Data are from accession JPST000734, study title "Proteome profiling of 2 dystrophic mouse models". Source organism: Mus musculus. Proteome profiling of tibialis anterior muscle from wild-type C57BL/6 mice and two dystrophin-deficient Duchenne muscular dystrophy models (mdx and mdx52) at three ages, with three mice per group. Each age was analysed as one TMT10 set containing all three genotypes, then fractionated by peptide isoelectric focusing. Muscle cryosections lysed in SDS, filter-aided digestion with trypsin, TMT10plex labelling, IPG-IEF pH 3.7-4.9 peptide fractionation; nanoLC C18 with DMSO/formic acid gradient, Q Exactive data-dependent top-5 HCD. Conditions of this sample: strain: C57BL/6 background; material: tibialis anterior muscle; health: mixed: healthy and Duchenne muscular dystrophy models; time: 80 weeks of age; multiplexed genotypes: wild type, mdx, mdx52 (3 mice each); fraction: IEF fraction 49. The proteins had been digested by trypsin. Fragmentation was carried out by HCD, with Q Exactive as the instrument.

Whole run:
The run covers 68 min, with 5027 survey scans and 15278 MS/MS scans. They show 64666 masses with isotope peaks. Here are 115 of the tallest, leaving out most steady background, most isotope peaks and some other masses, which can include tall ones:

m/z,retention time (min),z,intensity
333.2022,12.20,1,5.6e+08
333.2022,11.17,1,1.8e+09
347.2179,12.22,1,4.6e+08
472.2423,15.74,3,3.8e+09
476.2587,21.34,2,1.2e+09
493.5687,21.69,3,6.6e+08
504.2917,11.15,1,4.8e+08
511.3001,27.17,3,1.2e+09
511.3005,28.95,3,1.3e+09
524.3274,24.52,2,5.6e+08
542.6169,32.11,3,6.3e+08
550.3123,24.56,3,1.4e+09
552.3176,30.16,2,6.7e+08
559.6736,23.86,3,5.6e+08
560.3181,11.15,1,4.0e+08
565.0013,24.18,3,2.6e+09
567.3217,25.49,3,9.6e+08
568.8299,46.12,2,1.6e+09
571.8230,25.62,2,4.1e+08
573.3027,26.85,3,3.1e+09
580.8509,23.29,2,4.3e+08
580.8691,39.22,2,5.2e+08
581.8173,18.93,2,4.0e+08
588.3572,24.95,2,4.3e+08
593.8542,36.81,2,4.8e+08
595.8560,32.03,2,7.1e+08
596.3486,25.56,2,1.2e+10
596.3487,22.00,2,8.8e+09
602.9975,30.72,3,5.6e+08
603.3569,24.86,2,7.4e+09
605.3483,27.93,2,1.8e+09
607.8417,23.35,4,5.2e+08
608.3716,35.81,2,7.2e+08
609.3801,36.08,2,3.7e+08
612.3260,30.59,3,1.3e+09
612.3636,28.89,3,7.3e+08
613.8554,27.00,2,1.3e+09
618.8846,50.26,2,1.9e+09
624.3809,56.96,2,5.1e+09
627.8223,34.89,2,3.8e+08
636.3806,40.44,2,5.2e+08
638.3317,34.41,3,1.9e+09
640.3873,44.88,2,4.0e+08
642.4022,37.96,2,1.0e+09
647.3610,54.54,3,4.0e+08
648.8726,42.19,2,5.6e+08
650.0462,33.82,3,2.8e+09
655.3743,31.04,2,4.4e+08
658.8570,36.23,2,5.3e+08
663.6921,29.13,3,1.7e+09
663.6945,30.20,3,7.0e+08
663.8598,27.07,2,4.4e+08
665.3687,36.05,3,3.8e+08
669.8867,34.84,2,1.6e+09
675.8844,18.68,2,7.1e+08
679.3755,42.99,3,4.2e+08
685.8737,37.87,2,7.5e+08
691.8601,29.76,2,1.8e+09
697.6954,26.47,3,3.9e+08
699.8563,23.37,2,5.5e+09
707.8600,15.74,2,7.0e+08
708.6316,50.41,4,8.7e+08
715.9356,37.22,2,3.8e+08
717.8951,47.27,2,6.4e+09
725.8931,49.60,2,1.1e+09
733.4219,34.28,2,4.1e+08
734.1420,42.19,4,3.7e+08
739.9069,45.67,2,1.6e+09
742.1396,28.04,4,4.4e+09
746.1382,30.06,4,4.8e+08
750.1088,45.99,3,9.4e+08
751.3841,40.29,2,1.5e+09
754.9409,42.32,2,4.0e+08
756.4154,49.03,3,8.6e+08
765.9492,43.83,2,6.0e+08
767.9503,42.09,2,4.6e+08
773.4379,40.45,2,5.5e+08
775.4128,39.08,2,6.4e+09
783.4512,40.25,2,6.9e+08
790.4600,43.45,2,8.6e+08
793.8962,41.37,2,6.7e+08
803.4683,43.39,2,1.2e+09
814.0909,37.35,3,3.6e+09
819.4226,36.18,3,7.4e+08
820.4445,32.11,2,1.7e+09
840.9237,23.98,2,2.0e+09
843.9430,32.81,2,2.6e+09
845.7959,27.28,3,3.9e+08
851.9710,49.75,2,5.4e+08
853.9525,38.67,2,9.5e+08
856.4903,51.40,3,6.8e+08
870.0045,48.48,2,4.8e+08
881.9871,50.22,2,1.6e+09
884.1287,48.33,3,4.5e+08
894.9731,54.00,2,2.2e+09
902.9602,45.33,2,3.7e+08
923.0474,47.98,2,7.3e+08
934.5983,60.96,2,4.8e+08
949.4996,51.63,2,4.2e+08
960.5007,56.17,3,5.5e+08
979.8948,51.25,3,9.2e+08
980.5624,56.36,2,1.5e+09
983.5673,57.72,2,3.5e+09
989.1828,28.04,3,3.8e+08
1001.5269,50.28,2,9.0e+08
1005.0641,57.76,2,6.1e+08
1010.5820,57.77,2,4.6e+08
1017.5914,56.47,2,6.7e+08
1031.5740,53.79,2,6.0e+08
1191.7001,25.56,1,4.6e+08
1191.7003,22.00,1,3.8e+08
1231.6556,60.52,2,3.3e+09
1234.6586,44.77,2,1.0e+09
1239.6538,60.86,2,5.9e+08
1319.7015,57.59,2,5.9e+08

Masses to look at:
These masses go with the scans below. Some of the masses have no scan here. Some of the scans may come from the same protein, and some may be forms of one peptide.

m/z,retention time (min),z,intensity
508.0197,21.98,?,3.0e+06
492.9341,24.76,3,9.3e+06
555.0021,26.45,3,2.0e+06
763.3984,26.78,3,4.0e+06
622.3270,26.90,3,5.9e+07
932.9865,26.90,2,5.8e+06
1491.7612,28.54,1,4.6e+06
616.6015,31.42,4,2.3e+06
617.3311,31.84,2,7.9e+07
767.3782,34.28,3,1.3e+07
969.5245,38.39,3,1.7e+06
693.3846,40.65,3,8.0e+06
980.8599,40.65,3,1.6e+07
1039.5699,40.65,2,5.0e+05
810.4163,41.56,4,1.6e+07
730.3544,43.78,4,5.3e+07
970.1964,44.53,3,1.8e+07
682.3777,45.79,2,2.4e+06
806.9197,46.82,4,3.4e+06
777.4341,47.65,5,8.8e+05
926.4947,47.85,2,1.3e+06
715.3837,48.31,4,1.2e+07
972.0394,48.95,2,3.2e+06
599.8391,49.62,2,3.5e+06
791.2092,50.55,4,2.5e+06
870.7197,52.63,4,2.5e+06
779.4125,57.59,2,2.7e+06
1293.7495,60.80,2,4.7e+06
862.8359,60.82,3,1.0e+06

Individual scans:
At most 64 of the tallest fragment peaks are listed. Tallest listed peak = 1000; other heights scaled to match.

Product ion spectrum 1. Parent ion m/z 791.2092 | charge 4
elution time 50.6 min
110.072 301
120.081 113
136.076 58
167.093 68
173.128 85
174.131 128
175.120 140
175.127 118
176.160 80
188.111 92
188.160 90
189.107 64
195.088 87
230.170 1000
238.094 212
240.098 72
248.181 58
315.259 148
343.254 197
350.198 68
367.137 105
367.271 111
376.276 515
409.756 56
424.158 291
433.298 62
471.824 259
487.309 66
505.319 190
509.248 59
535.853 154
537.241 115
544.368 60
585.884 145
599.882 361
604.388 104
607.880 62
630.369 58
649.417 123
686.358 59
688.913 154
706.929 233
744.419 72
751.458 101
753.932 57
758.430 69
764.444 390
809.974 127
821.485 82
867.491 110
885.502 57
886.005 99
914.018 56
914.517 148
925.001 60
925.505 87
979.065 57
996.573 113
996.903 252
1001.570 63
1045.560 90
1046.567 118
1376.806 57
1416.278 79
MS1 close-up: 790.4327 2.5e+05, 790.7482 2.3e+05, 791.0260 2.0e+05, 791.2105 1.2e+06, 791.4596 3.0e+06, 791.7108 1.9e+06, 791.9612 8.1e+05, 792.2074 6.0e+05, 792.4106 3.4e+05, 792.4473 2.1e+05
Shortlist: unidentified

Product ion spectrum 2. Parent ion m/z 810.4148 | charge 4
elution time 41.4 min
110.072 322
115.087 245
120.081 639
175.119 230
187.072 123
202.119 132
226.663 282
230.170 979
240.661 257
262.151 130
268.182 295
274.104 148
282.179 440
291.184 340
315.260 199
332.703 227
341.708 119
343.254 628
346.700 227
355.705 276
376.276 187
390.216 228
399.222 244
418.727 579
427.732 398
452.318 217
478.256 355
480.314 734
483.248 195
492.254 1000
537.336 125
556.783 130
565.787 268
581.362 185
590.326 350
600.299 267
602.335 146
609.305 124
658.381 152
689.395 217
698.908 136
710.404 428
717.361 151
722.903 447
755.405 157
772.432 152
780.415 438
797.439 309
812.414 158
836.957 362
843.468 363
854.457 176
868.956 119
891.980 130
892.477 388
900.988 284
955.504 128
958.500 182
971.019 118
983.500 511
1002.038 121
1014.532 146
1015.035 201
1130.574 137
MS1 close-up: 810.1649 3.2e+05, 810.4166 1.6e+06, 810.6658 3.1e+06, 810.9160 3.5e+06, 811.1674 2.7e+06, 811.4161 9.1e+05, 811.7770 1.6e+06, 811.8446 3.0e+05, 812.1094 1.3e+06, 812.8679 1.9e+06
Shortlist:
1) [TMT6plex]-LHTESGEFSRQ[Deamidated]LDEK[TMT6plex]DAM[Oxidation]VSQLSR, likely
2) [TMT6plex]-LHTESGEFSRQLDEK[TMT6plex]DAM[Oxidation]VSQLSR at M+1, unlikely
The 1 Da shift has two readings: isotope or deamidation.
Annotated peaks (top candidate): 110.072 imm. H; 120.081 imm. F; 175.119 y1; 187.072 int. GE; 230.170 whole tag; 240.661 b2^2; 262.151 y2; 274.104 int. ESG; 282.179 b3-H2O^2; 291.184 b3^2; 315.260 a1; 343.254 b1; 346.700 b4-H2O^2; 355.705 b4^2; 390.216 b5-H2O^2; 399.222 b5^2; 418.727 b6-H2O^2; 427.732 b6^2; 452.318 a2; 480.314 b2; 483.248 b7-H2O^2; 492.254 b7^2; 556.783 b8-H2O^2; 565.787 b8^2; 581.362 b3; 590.326 y5; 600.299 b9-H2O^2; 602.335 int. DEK[TMT6plex]; 609.305 b9^2; 689.395 y6; 710.404 b4; 717.361 int. DEK[TMT6plex]D; 772.432 y7-CH4SO; 780.415 y12-CH4SO^2; 797.439 b5; 812.414 y12^2; 836.957 y13-CH4SO^2; 843.468 y8-CH4SO; 854.457 b6; 868.956 y13^2; 955.504 a7; 958.500 y9-CH4SO; 983.500 b7; 1130.574 b8

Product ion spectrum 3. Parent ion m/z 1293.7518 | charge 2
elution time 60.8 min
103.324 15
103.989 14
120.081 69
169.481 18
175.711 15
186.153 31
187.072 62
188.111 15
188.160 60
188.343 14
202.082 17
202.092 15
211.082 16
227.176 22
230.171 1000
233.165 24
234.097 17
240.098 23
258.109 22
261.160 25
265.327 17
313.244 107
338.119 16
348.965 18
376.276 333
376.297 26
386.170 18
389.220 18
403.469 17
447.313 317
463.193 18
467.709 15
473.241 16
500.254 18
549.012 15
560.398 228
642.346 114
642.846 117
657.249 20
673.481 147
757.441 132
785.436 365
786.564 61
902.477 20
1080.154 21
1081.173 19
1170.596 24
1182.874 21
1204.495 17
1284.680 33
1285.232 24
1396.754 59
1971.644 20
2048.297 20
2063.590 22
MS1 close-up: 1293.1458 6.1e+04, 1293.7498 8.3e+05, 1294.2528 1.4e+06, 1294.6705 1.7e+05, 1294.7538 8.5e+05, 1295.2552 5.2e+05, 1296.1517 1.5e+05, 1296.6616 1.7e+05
Shortlist:
1) [Acetyl]-AGEQK[TMT6plex]PSSNLLEQFILLAK[TMT6plex], confident
Annotated peaks: 120.081 imm. F; 187.072 int. GE; 202.082 int. SN; 227.176 int. LL; 230.171 whole tag; 233.165 int. FI-CO; 240.098 int. EQ-H2O; 258.109 int. EQ; 261.160 int. FI; 376.276 y1; 386.170 int. PSSN; 389.220 int. QFI; 447.313 y2; 560.398 y3; 642.346 b10^2; 642.846 b10^2 13C; 673.481 y4; 757.441 a5; 785.436 b5; 786.564 y5; 1080.154 y15^2; 1170.596 b9; 1285.232 p-NH3^2; 1396.754 b11

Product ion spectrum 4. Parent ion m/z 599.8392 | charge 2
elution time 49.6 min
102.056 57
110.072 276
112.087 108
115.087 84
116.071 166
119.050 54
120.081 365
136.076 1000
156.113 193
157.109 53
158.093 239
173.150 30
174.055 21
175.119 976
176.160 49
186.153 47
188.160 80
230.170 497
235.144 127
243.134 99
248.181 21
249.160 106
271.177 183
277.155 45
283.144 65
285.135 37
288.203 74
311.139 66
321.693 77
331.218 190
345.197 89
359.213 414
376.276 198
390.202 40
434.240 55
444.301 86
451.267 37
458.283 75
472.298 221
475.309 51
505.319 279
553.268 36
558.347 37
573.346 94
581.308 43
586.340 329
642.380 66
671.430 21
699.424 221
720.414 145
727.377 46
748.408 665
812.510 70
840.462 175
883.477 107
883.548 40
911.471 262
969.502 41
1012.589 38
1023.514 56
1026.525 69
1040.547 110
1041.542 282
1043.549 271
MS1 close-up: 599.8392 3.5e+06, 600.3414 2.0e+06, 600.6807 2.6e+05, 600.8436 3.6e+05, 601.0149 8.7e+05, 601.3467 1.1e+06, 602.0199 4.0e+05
Shortlist:
1) [TMT6plex]-ELEFYLR, probable
Annotated peaks: 102.056 imm. E; 112.087 imm. R-NH3; 120.081 imm. F; 136.076 imm. Y; 157.109 y1-H2O; 158.093 y1-NH3; 175.119 y1; 230.170 whole tag; 243.134 int. LE; 249.160 int. YL-CO; 271.177 y2-NH3; 277.155 int. YL; 283.144 int. FY-CO; 288.203 y2; 311.139 int. FY; 331.218 a1; 359.213 b1; 390.202 int. LEF; 434.240 y3-NH3; 444.301 a2; 451.267 y3; 472.298 b2; 553.268 int. LEFY; 573.346 a3; 581.308 y4-NH3; 720.414 a4; 727.377 y5; 748.408 b4; 840.462 y6; 883.477 a5; 911.471 b5

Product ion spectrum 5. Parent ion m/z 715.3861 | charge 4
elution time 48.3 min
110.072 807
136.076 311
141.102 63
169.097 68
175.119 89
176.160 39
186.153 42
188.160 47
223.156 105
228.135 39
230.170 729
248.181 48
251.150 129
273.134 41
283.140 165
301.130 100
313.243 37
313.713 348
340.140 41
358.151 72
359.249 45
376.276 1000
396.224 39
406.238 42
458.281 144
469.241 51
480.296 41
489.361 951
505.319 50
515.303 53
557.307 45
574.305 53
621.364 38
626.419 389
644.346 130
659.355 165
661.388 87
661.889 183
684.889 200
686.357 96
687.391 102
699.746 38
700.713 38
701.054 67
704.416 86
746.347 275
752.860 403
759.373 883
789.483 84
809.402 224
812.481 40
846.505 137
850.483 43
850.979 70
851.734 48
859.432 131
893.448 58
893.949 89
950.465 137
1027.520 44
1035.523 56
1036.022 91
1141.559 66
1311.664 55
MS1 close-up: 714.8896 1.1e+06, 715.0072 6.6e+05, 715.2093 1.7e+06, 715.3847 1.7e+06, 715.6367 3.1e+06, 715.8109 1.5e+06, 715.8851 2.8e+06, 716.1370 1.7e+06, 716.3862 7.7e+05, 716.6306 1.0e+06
Shortlist:
1) [TMT6plex]-K[Succinyl]GEDPFRTEDLPANLGYHLK[TMT6plex], probable
Annotated peaks: 110.072 imm. H; 136.076 imm. Y; 141.102 int. PA-CO; 169.097 int. PA; 223.156 int. HL-CO; 228.135 int. NL; 230.170 whole tag; 251.150 int. HL; 273.134 int. YH-CO; 283.140 int. PAN; 301.130 int. YH; 313.713 y3^2; 358.151 int. GYH; 359.249 y1-NH3; 376.276 y1; 396.224 int. LPAN; 458.281 b1; 480.296 y6^2; 489.361 y2; 515.303 b2; 621.364 y9^2; 626.419 y3; 644.346 b3; 746.347 int. PFRTED; 752.860 b10^2; 759.373 b4; 789.483 y4; 809.402 b11^2; 846.505 y5; 893.448 b13^2; 893.949 b13^2 13C; 950.465 b14^2; 1035.523 b16^2; 1036.022 b16^2 13C

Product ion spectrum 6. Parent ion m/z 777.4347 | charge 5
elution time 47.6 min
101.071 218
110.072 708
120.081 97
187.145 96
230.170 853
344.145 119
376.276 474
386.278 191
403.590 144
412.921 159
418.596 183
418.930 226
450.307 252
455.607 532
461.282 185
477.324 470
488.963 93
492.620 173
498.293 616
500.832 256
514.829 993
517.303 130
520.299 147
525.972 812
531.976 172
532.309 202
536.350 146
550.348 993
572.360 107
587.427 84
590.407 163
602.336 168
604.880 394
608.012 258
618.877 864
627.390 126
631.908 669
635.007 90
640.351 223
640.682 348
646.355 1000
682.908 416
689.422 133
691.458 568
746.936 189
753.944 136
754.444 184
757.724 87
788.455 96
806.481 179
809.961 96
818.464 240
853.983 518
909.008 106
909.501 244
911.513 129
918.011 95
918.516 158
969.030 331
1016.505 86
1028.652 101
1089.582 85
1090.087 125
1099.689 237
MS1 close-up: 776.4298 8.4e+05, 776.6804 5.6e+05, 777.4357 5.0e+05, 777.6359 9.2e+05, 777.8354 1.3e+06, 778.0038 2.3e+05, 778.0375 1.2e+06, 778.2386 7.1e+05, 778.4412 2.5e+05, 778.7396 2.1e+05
Shortlist:
1) [TMT6plex]-K[TMT6plex]ALQEAHQQTLDDLQAEEDK[TMT6plex]VNTLTK[TMT6plex], probable
Annotated peaks: 101.071 imm. Q; 110.072 imm. H; 230.170 whole tag; 344.145 int. LDD; 376.276 y1; 386.278 b3^2; 412.921 b7^3; 450.307 b4^2; 455.607 b8^3; 477.324 y2; 498.293 b9^3; 514.829 b5^2; 531.976 b10^3; 532.309 b10^3 13C; 550.348 b6^2; 572.360 int. DK[TMT6plex]V; 587.427 b1; 590.407 y3; 602.336 int. EDK[TMT6plex]; 608.012 b12^3; 618.877 b7^2; 646.355 b13^3; 682.908 b8^2; 691.458 y4; 746.936 b9^2; 788.455 b10-H2O^2; 909.008 y12-NH3^2; 911.513 b12^2; 969.030 b13^2; 1028.652 b5; 1099.689 b6

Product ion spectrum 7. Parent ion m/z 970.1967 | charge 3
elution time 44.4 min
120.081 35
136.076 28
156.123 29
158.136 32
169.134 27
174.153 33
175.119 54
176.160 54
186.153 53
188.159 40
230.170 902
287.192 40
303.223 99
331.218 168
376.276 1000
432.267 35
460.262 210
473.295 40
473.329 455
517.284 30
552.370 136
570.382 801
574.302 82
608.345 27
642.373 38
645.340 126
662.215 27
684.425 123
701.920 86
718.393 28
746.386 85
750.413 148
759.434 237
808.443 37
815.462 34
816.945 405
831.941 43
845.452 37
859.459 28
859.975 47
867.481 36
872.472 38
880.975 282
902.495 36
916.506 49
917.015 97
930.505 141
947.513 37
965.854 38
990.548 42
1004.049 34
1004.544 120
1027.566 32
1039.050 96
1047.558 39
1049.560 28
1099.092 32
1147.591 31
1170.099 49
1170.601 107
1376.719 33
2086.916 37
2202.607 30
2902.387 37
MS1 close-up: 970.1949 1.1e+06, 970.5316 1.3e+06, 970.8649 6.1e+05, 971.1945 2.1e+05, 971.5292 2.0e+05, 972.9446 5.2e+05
Shortlist:
1) [TMT6plex]-TEGGATVTVK[TMT6plex]DDQVFSMNPPK[TMT6plex], confident
Annotated peaks: 120.081 imm. F; 230.170 whole tag; 303.223 a1; 331.218 b1; 376.276 y1; 432.267 a2; 460.262 b2; 473.295 int. K[TMT6plex]D; 473.329 y2; 517.284 b3; 552.370 y3-H2O; 570.382 y3; 574.302 b4; 645.340 b5; 684.425 y4; 701.920 b10^2; 718.393 a6; 746.386 b6; 759.434 b11^2; 808.443 b12-NH3^2; 815.462 y5; 816.945 b12^2; 845.452 b7; 872.472 b13-NH3^2; 880.975 b13^2; 902.495 y6; 930.505 b14^2; 1004.049 b15^2; 1027.566 b9-H2O; 1039.050 b16-NH3^2; 1047.558 b16^2; 1049.560 y7; 1170.099 b18^2; 1170.601 b18^2 13C

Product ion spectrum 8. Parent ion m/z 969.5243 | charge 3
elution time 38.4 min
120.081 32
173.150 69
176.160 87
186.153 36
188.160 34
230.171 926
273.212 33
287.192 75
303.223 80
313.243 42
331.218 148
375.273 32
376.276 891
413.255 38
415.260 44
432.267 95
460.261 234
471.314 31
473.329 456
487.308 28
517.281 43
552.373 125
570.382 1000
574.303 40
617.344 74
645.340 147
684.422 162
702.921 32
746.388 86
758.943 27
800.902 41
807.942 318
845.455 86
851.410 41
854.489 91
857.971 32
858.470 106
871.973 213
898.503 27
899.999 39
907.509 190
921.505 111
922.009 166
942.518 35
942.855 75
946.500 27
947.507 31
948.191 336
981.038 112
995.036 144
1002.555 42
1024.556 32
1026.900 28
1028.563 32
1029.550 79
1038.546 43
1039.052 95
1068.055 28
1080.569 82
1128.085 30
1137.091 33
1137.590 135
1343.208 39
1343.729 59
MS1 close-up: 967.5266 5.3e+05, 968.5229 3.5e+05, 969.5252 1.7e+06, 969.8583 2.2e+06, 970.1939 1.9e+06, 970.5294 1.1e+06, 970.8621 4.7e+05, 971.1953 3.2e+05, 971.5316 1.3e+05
Shortlist:
1) [TMT6plex]-TEGGATVTVK[TMT6plex]DD[Dehydrated]QVFSM[Oxidation]NPPK[TMT6plex], possible
2) [TMT6plex]-TEGGATVTVK[TMT6plex]D[Dehydrated]DQVFSM[Oxidation]NPPK[TMT6plex], possible
The site of the modification is ambiguous.
Annotated peaks (top candidate): 120.081 imm. F; 230.171 whole tag; 303.223 a1; 331.218 b1; 376.276 y1; 432.267 a2; 460.261 b2; 473.329 y2; 517.281 b3; 552.373 y3-H2O; 570.382 y3; 574.303 b4; 617.344 a5; 645.340 b5; 684.422 y4; 746.388 b6; 807.942 b12^2; 845.455 b7; 854.489 y6-CH4SO; 871.973 b13^2; 921.505 b14^2; 922.009 b14^2 13C; 946.500 b8; 947.507 b8 13C; 948.191 p-CH4SO^3; 981.038 y13^2; 995.036 b15^2; 1029.550 b16-H2O^2; 1038.546 b16^2; 1039.052 b16^2 13C

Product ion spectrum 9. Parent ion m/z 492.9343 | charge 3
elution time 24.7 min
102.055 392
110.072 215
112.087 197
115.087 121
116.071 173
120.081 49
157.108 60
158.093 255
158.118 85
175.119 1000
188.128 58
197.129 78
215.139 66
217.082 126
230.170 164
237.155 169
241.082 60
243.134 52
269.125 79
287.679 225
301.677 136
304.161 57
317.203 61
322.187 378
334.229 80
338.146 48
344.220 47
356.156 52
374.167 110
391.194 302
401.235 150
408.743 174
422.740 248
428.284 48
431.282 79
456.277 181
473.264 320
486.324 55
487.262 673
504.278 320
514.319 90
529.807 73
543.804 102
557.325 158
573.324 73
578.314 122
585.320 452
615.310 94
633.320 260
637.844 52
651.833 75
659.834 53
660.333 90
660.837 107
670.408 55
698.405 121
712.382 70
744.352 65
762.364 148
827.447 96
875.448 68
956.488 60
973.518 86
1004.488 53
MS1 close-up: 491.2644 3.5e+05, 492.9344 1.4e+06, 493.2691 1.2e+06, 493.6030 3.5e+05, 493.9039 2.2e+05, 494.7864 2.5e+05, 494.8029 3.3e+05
Shortlist:
1) [TMT6plex]-SRELEEISER, confident
Annotated peaks: 102.055 imm. E; 112.087 imm. R-NH3; 157.108 y1-H2O; 158.093 y1-NH3; 175.119 y1; 215.139 int. EL-CO; 217.082 int. SE; 230.170 whole tag; 237.155 b2^2; 243.134 int. EL; 301.677 b3^2; 304.161 y2; 317.203 b1; 374.167 y3-NH3; 391.194 y3; 422.740 b5^2; 456.277 b2-NH3; 487.262 b6^2; 504.278 y4; 543.804 b7^2; 578.314 b8-H2O^2; 585.320 b3-NH3; 615.310 y5-H2O; 633.320 y5; 698.405 b4-NH3; 744.352 y6-H2O; 762.364 y6; 827.447 b5-NH3; 875.448 y7; 956.488 b6-NH3; 973.518 b6; 1004.488 y8

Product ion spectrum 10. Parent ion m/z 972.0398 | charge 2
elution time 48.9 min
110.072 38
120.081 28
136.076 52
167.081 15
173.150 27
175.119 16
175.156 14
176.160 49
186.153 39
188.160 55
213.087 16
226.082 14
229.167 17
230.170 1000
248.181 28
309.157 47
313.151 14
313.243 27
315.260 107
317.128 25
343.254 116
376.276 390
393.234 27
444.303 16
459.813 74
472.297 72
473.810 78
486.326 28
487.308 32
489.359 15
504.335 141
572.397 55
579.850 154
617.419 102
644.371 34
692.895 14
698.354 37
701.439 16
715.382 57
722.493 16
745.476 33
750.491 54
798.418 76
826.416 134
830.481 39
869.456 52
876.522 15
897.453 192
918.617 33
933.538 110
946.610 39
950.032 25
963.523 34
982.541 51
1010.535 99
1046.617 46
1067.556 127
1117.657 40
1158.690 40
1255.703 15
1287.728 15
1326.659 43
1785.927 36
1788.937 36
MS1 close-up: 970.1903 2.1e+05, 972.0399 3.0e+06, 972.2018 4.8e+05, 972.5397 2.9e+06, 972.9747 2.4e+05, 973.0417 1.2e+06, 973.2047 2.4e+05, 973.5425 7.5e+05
Shortlist:
1) [TMT6plex]-IED[Dehydrated]EQALGMQLQK[TMT6plex], likely
2) [TMT6plex]-IEDE[Dehydrated]QALGMQLQK[TMT6plex], unlikely
The site of the modification is ambiguous.
Annotated peaks (top candidate): 230.170 whole tag; 315.260 a1; 317.128 int. GMQ; 343.254 b1; 376.276 y1; 444.303 a2; 472.297 b2; 486.326 y2-H2O; 487.308 y2-NH3; 504.335 y2; 617.419 y3; 698.354 b4; 745.476 y4; 798.418 a5; 826.416 b5; 869.456 a6; 876.522 y5; 897.453 b6; 933.538 y6; 963.523 p-NH3^2; 982.541 a7; 1010.535 b7; 1046.617 y7; 1067.556 b8; 1117.657 y8; 1326.659 b10

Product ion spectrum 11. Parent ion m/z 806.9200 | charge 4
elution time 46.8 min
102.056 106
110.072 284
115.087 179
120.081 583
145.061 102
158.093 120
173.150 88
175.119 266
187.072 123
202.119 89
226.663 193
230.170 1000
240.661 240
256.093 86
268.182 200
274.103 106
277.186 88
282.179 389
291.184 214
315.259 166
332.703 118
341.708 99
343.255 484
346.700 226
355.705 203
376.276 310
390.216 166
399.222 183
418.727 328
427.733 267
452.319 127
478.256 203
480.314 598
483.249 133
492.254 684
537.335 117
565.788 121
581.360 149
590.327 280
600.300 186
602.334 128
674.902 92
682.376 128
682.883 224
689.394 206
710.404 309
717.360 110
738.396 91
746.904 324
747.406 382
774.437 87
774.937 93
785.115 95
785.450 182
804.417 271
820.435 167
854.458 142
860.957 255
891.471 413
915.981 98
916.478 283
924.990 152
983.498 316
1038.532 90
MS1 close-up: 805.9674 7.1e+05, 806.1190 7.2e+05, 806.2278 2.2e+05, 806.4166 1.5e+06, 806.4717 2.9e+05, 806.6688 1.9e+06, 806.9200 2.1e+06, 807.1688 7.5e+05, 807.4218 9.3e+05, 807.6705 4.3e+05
Shortlist:
1) [TMT6plex]-LHTESGEFSRQ[Deamidated]LDEK[TMT6plex]DAMVSQLSR at M+2, likely
2) [TMT6plex]-LHTESGEFSRQLDEK[TMT6plex]DAMVSQLSR at M+3, unlikely
The 1 Da shift has two readings: isotope or deamidation.
Annotated peaks (top candidate): 102.056 imm. E; 110.072 imm. H; 120.081 imm. F; 145.061 int. SG; 158.093 y1-NH3; 175.119 y1; 187.072 int. GE; 230.170 whole tag; 240.661 b2^2; 256.093 int. ESG-H2O; 274.103 int. ESG; 282.179 b3-H2O^2; 291.184 b3^2; 315.259 a1; 343.255 b1; 346.700 b4-H2O^2; 355.705 b4^2; 390.216 b5-H2O^2; 399.222 b5^2; 418.727 b6-H2O^2; 427.733 b6^2; 452.319 a2; 480.314 b2; 483.249 b7-H2O^2; 492.254 b7^2; 565.788 b8^2; 581.360 b3; 590.327 y5; 600.300 b9-H2O^2; 602.334 int. DEK[TMT6plex]; 682.376 y10^2; 682.883 y10^2 13C; 689.394 y6; 710.404 b4; 717.360 int. DEK[TMT6plex]D; 738.396 y11-NH3^2; 746.904 y11^2; 747.406 y11^2 13C; 804.417 y12^2; 820.435 y7; 854.458 b6; 860.957 y13^2; 891.471 y8; 916.478 y14-H2O^2; 983.498 b7; 1038.532 y16-NH3^2

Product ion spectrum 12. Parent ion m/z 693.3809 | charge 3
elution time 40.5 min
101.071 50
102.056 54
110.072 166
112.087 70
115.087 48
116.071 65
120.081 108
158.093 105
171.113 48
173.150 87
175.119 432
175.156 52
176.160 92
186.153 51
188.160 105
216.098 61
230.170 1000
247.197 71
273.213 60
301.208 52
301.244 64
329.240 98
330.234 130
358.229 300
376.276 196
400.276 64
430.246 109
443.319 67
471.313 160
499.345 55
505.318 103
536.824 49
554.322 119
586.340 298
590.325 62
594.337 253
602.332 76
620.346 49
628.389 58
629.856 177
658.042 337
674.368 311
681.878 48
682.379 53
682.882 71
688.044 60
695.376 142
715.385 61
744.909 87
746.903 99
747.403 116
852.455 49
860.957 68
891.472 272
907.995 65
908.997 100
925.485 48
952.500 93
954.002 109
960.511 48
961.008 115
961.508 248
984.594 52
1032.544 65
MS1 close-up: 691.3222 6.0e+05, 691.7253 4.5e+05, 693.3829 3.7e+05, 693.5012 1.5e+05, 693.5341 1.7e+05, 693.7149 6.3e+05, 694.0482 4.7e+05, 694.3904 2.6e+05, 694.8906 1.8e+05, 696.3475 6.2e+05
Shortlist:
1) [TMT6plex]-QLDEK[TMT6plex]DAMVSQLSR, confident
Annotated peaks: 101.071 imm. Q; 102.056 imm. E; 112.087 imm. R-NH3; 158.093 y1-NH3; 175.119 y1; 230.170 whole tag; 330.234 a1; 358.229 b1; 443.319 a2; 471.313 b2; 536.824 b5^2; 586.340 b3; 590.325 y5; 594.337 b6^2; 602.332 int. DEK[TMT6plex]; 629.856 b7^2; 682.379 y10^2; 682.882 y10^2 13C; 695.376 b8^2; 715.385 b4; 744.909 b9^2; 746.903 y11^2; 747.403 y11^2 13C; 852.455 b11^2; 860.957 y13^2; 891.472 y8; 908.997 b12^2

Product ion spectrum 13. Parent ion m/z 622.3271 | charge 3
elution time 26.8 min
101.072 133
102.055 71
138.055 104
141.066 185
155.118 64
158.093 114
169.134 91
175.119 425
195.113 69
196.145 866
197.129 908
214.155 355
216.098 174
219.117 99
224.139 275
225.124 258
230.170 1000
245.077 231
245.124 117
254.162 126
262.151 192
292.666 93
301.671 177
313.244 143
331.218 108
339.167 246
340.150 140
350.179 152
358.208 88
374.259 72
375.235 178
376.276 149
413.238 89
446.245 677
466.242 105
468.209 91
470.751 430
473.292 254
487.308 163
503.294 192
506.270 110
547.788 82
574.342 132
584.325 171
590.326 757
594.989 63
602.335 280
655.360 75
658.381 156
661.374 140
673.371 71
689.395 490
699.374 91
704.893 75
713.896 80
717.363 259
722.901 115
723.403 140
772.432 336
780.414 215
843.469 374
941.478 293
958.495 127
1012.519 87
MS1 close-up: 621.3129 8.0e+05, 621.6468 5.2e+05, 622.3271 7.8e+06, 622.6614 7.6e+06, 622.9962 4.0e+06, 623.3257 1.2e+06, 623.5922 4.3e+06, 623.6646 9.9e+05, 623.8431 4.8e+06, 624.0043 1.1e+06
Shortlist:
1) QLDEK[TMT6plex]DAM[Oxidation]VSQLSR, confident
Annotated peaks: 101.072 a1; 102.055 imm. E; 158.093 y1-NH3; 175.119 y1; 214.155 a2; 224.139 b2-H2O; 225.124 b2-NH3; 230.170 whole tag; 245.124 y2-NH3; 262.151 y2; 339.167 b3-H2O; 340.150 b3-NH3; 358.208 y3-NH3; 375.235 y3; 413.238 b5-H2O^2; 468.209 b4-H2O; 470.751 b6-H2O^2; 503.294 y4; 506.270 b7-H2O^2; 584.325 int. DEK[TMT6plex]-H2O; 590.326 y5; 602.335 int. DEK[TMT6plex]; 673.371 int. EK[TMT6plex]DA; 689.395 y6; 717.363 int. DEK[TMT6plex]D; 772.432 y7-CH4SO; 843.469 y8-CH4SO; 941.478 b6-NH3; 958.495 y9-CH4SO; 1012.519 b7-NH3

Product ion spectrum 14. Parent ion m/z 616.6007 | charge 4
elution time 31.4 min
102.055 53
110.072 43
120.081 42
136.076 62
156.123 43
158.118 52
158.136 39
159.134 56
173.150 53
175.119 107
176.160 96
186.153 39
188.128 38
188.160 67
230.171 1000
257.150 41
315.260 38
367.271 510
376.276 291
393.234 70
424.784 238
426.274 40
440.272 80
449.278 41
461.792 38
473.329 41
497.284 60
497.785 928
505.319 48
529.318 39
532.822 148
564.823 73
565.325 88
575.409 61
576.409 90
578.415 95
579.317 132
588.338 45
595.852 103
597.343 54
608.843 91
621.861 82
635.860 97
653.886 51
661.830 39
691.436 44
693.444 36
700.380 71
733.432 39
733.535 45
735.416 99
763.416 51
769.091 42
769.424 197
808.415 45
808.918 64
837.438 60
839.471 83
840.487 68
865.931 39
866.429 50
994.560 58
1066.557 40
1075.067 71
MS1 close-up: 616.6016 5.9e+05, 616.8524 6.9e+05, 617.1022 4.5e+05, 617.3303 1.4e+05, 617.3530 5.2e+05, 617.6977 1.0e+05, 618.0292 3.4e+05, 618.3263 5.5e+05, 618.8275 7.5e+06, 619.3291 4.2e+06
Shortlist:
1) [TMT6plex]-YK[TMT6plex]EDYIETDDK[TMT6plex]K[TMT6plex], confident
Annotated peaks: 102.055 imm. E; 136.076 imm. Y; 230.171 whole tag; 367.271 y2^2; 376.276 y1; 393.234 b1; 424.784 y3^2; 440.272 b3^2; 497.785 b4^2; 532.822 y5^2; 579.317 b5^2; 588.338 y6-H2O^2; 597.343 y6^2; 635.860 b6^2; 653.886 y7^2; 700.380 b7^2; 733.535 y2; 735.416 y8^2; 808.415 b9^2; 808.918 b9^2 13C; 865.931 b10^2; 866.429 b10^2 13C; 994.560 b4

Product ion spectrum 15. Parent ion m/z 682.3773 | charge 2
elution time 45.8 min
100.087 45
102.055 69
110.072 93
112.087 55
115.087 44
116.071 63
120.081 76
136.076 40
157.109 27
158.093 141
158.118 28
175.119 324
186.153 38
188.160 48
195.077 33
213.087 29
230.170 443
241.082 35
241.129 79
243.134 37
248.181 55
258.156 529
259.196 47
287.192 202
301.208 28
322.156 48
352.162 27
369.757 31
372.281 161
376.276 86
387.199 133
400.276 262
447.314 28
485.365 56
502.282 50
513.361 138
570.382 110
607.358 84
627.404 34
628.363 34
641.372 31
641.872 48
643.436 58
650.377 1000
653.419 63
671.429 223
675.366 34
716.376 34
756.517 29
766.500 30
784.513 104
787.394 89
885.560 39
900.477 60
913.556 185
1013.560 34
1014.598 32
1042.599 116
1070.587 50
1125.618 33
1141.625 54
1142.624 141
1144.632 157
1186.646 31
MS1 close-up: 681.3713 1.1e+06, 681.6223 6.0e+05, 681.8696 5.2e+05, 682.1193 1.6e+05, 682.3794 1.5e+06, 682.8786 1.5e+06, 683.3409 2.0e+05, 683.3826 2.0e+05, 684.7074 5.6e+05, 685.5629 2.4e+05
Shortlist:
1) [TMT6plex]-GLLGTLEEM[Oxidation]R, confident
Annotated peaks: 102.055 imm. E; 112.087 imm. R-NH3; 157.109 y1-H2O; 158.093 y1-NH3; 175.119 y1; 230.170 whole tag; 258.156 y2-CH4SO; 259.196 a1; 287.192 b1; 322.156 y2; 372.281 a2; 387.199 y3-CH4SO; 400.276 b2; 485.365 a3; 513.361 b3; 570.382 b4; 643.436 a5; 650.377 p-CH4SO^2; 653.419 b5-H2O; 671.429 b5; 756.517 a6; 766.500 b6-H2O; 784.513 b6; 787.394 y7-CH4SO; 885.560 a7; 900.477 y8-CH4SO; 913.556 b7; 1013.560 y9-CH4SO; 1014.598 a8; 1042.599 b8

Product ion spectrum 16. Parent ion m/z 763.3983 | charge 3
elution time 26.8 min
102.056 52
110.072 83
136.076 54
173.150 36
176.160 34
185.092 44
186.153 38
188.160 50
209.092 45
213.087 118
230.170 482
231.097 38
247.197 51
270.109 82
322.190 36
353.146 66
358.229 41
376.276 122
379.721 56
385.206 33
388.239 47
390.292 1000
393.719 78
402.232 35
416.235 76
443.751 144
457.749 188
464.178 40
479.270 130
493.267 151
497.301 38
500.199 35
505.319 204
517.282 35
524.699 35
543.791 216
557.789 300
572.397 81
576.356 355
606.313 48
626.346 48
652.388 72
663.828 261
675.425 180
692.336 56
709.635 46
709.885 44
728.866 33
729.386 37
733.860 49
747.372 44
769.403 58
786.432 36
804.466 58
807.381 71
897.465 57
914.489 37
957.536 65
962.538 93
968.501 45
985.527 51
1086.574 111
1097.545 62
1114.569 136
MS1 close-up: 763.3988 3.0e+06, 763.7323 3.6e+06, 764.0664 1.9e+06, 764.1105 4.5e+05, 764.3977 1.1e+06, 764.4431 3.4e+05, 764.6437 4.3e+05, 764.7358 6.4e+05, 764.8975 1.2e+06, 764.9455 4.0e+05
Shortlist: unidentified

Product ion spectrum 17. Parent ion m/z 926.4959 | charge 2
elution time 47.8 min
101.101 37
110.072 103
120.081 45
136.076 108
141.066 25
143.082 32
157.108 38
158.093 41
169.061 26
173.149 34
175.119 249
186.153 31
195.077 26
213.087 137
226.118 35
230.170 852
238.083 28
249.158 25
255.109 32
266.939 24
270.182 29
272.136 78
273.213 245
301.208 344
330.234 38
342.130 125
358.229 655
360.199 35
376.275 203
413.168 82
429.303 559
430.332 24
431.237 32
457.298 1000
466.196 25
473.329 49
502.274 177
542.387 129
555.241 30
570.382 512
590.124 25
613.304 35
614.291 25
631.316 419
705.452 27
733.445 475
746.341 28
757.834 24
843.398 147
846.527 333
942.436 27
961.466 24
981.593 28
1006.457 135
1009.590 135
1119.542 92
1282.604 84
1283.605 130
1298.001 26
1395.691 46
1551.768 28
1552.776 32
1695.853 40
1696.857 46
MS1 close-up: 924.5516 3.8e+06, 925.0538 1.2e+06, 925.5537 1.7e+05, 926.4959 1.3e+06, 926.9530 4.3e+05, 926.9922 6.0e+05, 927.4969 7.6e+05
Shortlist:
1) [TMT6plex]-AGVIYIYPDEAAANR, confident
Annotated peaks: 136.076 imm. Y; 143.082 int. AA; 157.108 y1-H2O; 158.093 y1-NH3; 175.119 y1; 213.087 int. PD; 230.170 whole tag; 270.182 int. GVI; 272.136 y2-NH3; 273.213 a1; 301.208 b1; 330.234 a2; 342.130 int. PDE; 358.229 b2; 360.199 y3; 413.168 int. PDEA; 429.303 a3; 431.237 y4; 457.298 b3; 502.274 y5; 542.387 a4; 555.241 int. PDEAAA; 570.382 b4; 613.304 y6-H2O; 614.291 y6-NH3; 631.316 y6; 705.452 a5; 733.445 b5; 746.341 y7; 843.398 y8; 846.527 b6; 981.593 a7; 1006.457 y9; 1009.590 b7; 1119.542 y10; 1282.604 y11; 1283.605 y11 13C; 1395.691 y12; 1551.768 y14; 1552.776 y14 13C

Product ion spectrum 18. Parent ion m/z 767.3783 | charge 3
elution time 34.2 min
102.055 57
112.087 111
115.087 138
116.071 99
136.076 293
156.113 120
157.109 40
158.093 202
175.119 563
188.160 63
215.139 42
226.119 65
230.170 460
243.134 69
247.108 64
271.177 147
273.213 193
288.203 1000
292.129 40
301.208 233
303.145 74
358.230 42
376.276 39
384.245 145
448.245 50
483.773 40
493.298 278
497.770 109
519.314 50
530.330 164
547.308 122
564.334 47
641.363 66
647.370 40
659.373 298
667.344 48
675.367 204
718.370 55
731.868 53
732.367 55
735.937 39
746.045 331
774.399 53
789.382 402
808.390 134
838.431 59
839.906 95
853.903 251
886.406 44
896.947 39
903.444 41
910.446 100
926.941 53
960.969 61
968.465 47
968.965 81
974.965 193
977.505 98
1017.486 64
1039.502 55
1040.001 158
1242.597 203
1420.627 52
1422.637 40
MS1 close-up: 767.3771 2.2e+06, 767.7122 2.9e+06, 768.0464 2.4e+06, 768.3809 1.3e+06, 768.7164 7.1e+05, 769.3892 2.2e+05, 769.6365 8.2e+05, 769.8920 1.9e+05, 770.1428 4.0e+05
Shortlist:
1) [TMT6plex]-AM[Oxidation]YQYRPQNEDELELR, confident
Annotated peaks: 102.055 imm. E; 112.087 imm. R-NH3; 136.076 imm. Y; 157.109 y1-H2O; 158.093 y1-NH3; 175.119 y1; 215.139 int. EL-CO; 226.119 int. PQ; 230.170 whole tag; 243.134 int. EL; 271.177 y2-NH3; 273.213 a1; 288.203 y2; 292.129 int. YQ; 301.208 b1; 384.245 b2-CH4SO; 448.245 b2; 530.330 y4; 547.308 b3-CH4SO; 641.363 y5-H2O; 659.373 y5; 675.367 b4-CH4SO; 746.045 p-CH4SO^3; 774.399 y6; 838.431 b5-CH4SO; 903.444 y7; 926.941 y14^2; 1017.486 y8; 1242.597 y10

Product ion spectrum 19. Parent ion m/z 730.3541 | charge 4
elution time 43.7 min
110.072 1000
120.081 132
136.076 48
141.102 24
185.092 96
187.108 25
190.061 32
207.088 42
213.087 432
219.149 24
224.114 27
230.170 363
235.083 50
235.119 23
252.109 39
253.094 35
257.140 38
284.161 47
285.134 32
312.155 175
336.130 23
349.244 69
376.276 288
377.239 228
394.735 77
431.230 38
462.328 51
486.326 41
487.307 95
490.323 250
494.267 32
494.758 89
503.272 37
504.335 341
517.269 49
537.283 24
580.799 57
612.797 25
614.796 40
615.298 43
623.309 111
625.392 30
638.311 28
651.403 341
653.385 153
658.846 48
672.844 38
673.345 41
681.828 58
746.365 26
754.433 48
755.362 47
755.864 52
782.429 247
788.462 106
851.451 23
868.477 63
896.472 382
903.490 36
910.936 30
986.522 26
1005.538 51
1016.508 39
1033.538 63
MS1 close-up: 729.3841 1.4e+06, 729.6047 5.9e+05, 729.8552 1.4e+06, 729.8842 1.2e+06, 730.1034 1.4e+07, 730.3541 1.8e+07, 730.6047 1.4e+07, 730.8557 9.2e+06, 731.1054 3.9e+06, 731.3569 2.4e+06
Shortlist: unknown

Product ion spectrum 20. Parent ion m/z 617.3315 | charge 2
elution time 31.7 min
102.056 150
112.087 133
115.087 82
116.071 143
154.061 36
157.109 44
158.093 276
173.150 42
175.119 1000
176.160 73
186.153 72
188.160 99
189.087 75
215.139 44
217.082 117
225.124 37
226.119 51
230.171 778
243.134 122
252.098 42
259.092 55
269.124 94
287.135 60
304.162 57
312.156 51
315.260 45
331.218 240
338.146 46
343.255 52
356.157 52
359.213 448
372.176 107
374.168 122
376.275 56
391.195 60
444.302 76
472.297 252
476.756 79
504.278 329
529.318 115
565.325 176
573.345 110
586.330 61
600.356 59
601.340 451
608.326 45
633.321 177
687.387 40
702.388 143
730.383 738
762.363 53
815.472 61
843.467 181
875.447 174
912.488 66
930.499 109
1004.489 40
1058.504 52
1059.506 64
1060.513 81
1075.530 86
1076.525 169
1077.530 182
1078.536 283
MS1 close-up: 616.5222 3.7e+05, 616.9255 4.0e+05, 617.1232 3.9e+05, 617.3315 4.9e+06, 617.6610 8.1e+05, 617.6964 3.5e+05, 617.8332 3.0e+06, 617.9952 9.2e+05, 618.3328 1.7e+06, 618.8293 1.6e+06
Shortlist:
1) [TMT6plex]-ELEEISER, possible
2) [TMT6plex]-ELEELSER, possible
Mass alone cannot separate the I and L versions.
Annotated peaks (top candidate): 102.056 imm. E; 112.087 imm. R-NH3; 157.109 y1-H2O; 158.093 y1-NH3; 175.119 y1; 189.087 int. SE-CO; 215.139 int. LE-CO; 217.082 int. SE; 225.124 int. LE-H2O; 230.171 whole tag; 243.134 int. LE; 259.092 int. EE; 287.135 y2-NH3; 304.162 y2; 331.218 a1; 359.213 b1; 372.176 int. LEE; 374.168 y3-NH3; 391.195 y3; 444.302 a2; 472.297 b2; 504.278 y4; 573.345 a3; 601.340 b3; 608.326 p-H2O^2; 633.321 y5; 702.388 a4; 730.383 b4; 762.363 y6; 815.472 a5; 843.467 b5; 875.447 y7; 912.488 b6-H2O; 930.499 b6

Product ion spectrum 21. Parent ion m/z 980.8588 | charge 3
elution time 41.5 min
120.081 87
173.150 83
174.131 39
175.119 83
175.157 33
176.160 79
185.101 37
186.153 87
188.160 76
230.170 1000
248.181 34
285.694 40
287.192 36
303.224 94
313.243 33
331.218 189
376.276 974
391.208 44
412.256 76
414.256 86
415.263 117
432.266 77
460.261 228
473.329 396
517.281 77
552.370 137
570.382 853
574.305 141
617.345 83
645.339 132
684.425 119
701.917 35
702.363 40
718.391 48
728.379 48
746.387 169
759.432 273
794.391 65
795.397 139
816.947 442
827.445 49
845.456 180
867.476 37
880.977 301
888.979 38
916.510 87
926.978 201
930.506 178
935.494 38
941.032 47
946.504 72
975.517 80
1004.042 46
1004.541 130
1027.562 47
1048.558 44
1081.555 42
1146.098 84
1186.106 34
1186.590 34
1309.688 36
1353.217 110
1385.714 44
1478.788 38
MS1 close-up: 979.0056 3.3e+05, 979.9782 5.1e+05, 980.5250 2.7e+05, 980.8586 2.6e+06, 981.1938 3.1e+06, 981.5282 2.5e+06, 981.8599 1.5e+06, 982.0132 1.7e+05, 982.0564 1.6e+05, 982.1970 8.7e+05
Against scan 7, the neutral mass is about 31.99 Da heavier. Recurring here: scan 7's b12^2, b13^2, b14^2, b15^2, y1, y2, y3 and y4. Shifted by that mass, divided by the ion's charge: that scan's b18^2 to 1186.106, y7 to 1081.555.
Shortlist:
1) [TMT6plex]-TEGGATVTVK[TMT6plex]DDQVFSM[Dioxidation]NPPK[TMT6plex], probable
Annotated peaks: 120.081 imm. F; 230.170 whole tag; 285.694 y3^2; 303.224 a1; 331.218 b1; 376.276 y1; 432.266 a2; 460.261 b2; 473.329 y2; 517.281 b3; 552.370 y3-H2O; 570.382 y3; 574.305 b4; 617.345 a5; 645.339 b5; 684.425 y4; 701.917 b10^2; 718.391 a6; 728.379 b6-H2O; 746.387 b6; 759.432 b11^2; 816.947 b12^2; 827.445 b7-H2O; 845.456 b7; 880.977 b13^2; 930.506 b14^2; 946.504 b8; 1004.042 b15^2; 1027.562 b9-H2O; 1048.558 y14^2; 1081.555 y7; 1186.106 b18^2

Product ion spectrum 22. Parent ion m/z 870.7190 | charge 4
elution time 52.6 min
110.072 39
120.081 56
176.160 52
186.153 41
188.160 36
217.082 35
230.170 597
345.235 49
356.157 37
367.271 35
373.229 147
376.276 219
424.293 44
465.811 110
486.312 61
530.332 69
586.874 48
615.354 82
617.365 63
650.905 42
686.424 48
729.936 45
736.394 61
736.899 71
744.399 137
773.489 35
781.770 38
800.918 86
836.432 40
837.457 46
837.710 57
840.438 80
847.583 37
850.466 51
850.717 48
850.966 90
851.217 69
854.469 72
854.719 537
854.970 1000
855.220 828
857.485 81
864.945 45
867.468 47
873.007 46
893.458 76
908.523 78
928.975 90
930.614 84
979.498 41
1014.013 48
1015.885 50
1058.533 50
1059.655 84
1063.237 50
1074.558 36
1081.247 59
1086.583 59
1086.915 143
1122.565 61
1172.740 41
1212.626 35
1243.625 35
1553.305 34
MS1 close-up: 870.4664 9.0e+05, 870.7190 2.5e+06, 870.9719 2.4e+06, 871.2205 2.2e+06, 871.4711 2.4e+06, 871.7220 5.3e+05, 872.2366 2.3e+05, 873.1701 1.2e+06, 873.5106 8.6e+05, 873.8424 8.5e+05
Shortlist:
1) [TMT6plex]-E[Methyl]LEEISERLEEAGGATSAQIEM[Oxidation]NK[TMT6plex]K[TMT6plex], probable
Annotated peaks: 230.170 whole tag; 345.235 a1; 367.271 y2^2; 373.229 b1; 376.276 y1; 424.293 y3^2; 486.312 b2; 615.354 b3; 736.394 b10^2; 736.899 b10^2 13C; 744.399 b4; 800.918 b11^2; 836.432 b12^2; 847.583 y3; 854.719 p-CH4SO^4; 854.970 p-CH4SO^4 13C; 855.220 p-CH4SO^4 13C2; 857.485 b5; 864.945 b13^2; 893.458 b14^2; 928.975 b15^2; 930.614 y4-CH4SO; 979.498 b16^2; 1014.013 b17-H2O^2; 1058.533 b18^2; 1059.655 y5-CH4SO; 1122.565 b19^2; 1172.740 y6-CH4SO; 1212.626 b8-NH3; 1243.625 b21^2

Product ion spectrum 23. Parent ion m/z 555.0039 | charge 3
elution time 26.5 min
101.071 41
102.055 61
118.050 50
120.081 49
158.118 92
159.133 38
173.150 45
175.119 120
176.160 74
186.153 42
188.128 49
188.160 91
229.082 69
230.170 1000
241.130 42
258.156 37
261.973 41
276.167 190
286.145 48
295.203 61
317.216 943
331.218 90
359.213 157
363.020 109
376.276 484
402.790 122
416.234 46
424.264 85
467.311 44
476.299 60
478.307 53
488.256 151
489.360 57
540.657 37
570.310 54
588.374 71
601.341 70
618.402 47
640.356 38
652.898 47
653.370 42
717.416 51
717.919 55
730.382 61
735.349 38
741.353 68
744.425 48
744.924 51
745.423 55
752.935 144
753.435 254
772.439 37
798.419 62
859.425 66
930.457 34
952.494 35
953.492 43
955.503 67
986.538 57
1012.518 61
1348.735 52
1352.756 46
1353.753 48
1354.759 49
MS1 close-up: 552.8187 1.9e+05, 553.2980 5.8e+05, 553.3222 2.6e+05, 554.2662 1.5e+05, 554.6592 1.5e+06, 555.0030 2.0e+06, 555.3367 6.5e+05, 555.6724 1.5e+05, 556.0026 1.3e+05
Shortlist:
1) [TMT6plex]-EELEEAK[TMT6plex]K[TMT6plex], confident
Annotated peaks: 102.055 imm. E; 230.170 whole tag; 331.218 a1; 359.213 b1; 376.276 y1; 402.790 y3^2; 467.311 y4^2; 488.256 b2; 588.374 y6^2; 601.341 b3; 652.898 y7^2; 730.382 b4; 859.425 b5; 930.457 b6

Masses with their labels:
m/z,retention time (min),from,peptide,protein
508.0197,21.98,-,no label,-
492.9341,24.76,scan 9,[TMT6plex]-SRELEEISER,Myh4 (or a close relative)
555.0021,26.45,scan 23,[TMT6plex]-EELEEAK[TMT6plex]K[TMT6plex],Myh4 (or a close relative)
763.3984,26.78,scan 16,no label,-
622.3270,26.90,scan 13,QLDEK[TMT6plex]DAM[Oxidation]VSQLSR,Myh4
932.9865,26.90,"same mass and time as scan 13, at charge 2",QLDEK[TMT6plex]DAM[Oxidation]VSQLSR,Myh4
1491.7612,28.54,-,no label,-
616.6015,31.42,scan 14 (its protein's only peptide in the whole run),[TMT6plex]-YK[TMT6plex]EDYIETDDK[TMT6plex]K[TMT6plex],Lmtk2 (rests on one peptide)
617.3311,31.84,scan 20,[TMT6plex]-ELEEISER (I or L uncertain),Myh4 (or a close relative)
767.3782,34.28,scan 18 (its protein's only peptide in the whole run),[TMT6plex]-AM[Oxidation]YQYRPQNEDELELR,Sorbs3 (rests on one peptide)
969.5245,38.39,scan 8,[TMT6plex]-TEGGATVTVK[TMT6plex]DD[Dehydrated]QVFSM[Oxidation]NPPK[TMT6plex] (site uncertain),Myh4
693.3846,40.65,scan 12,[TMT6plex]-QLDEK[TMT6plex]DAMVSQLSR,Myh4
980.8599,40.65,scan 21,[TMT6plex]-TEGGATVTVK[TMT6plex]DDQVFSM[Dioxidation]NPPK[TMT6plex],Myh4
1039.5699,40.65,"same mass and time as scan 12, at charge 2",[TMT6plex]-QLDEK[TMT6plex]DAMVSQLSR,Myh4
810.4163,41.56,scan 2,[TMT6plex]-LHTESGEFSRQ[Deamidated]LDEK[TMT6plex]DAM[Oxidation]VSQLSR (uncertain),Myh4
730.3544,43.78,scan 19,no label,-
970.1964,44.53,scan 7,[TMT6plex]-TEGGATVTVK[TMT6plex]DDQVFSMNPPK[TMT6plex],Myh4
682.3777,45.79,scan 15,[TMT6plex]-GLLGTLEEM[Oxidation]R,Myh4 (or a close relative)
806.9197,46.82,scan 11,[TMT6plex]-LHTESGEFSRQ[Deamidated]LDEK[TMT6plex]DAMVSQLSR at M+2 (uncertain),Myh4
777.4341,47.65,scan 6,[TMT6plex]-K[TMT6plex]ALQEAHQQTLDDLQAEEDK[TMT6plex]VNTLTK[TMT6plex],Myh4 (or a close relative)
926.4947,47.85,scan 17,[TMT6plex]-AGVIYIYPDEAAANR,Ampd1
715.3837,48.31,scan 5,[TMT6plex]-K[Succinyl]GEDPFRTEDLPANLGYHLK[TMT6plex],Ampd1
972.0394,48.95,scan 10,[TMT6plex]-IED[Dehydrated]EQALGMQLQK[TMT6plex] (site uncertain),Myh4 (or a close relative)
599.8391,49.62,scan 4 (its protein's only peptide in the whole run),[TMT6plex]-ELEFYLR,Rps8 (rests on one peptide)
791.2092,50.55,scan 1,no label,-
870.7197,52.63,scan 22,[TMT6plex]-E[Methyl]LEEISERLEEAGGATSAQIEM[Oxidation]NK[TMT6plex]K[TMT6plex],Myh4 (or a close relative)
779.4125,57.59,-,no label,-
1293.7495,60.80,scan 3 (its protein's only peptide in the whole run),[Acetyl]-AGEQK[TMT6plex]PSSNLLEQFILLAK[TMT6plex],Cops7b (rests on one peptide)
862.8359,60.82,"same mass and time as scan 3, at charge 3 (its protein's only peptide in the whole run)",[Acetyl]-AGEQK[TMT6plex]PSSNLLEQFILLAK[TMT6plex],Cops7b (rests on one peptide)

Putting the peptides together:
- Scans 2, 6, 7, 8, 9, 10, 11, 12, 13, 15, 20, 21, 22 and 23: 10 peptides of Myosin-4 (Myh4, Q5SX39). These scans cover residues 64-84, 772-781, 1001-1026, 1098-1110, 1144-1170, 1284-1307 and 1388-1395 of its 1939 residues. 7 of the peptides could also come from a close relative.
- Scans 5 and 17: 2 peptides of AMP deaminase 1 (Ampd1, Q3V1D3). These scans cover residues 188-207 and 210-224 of its 745 residues.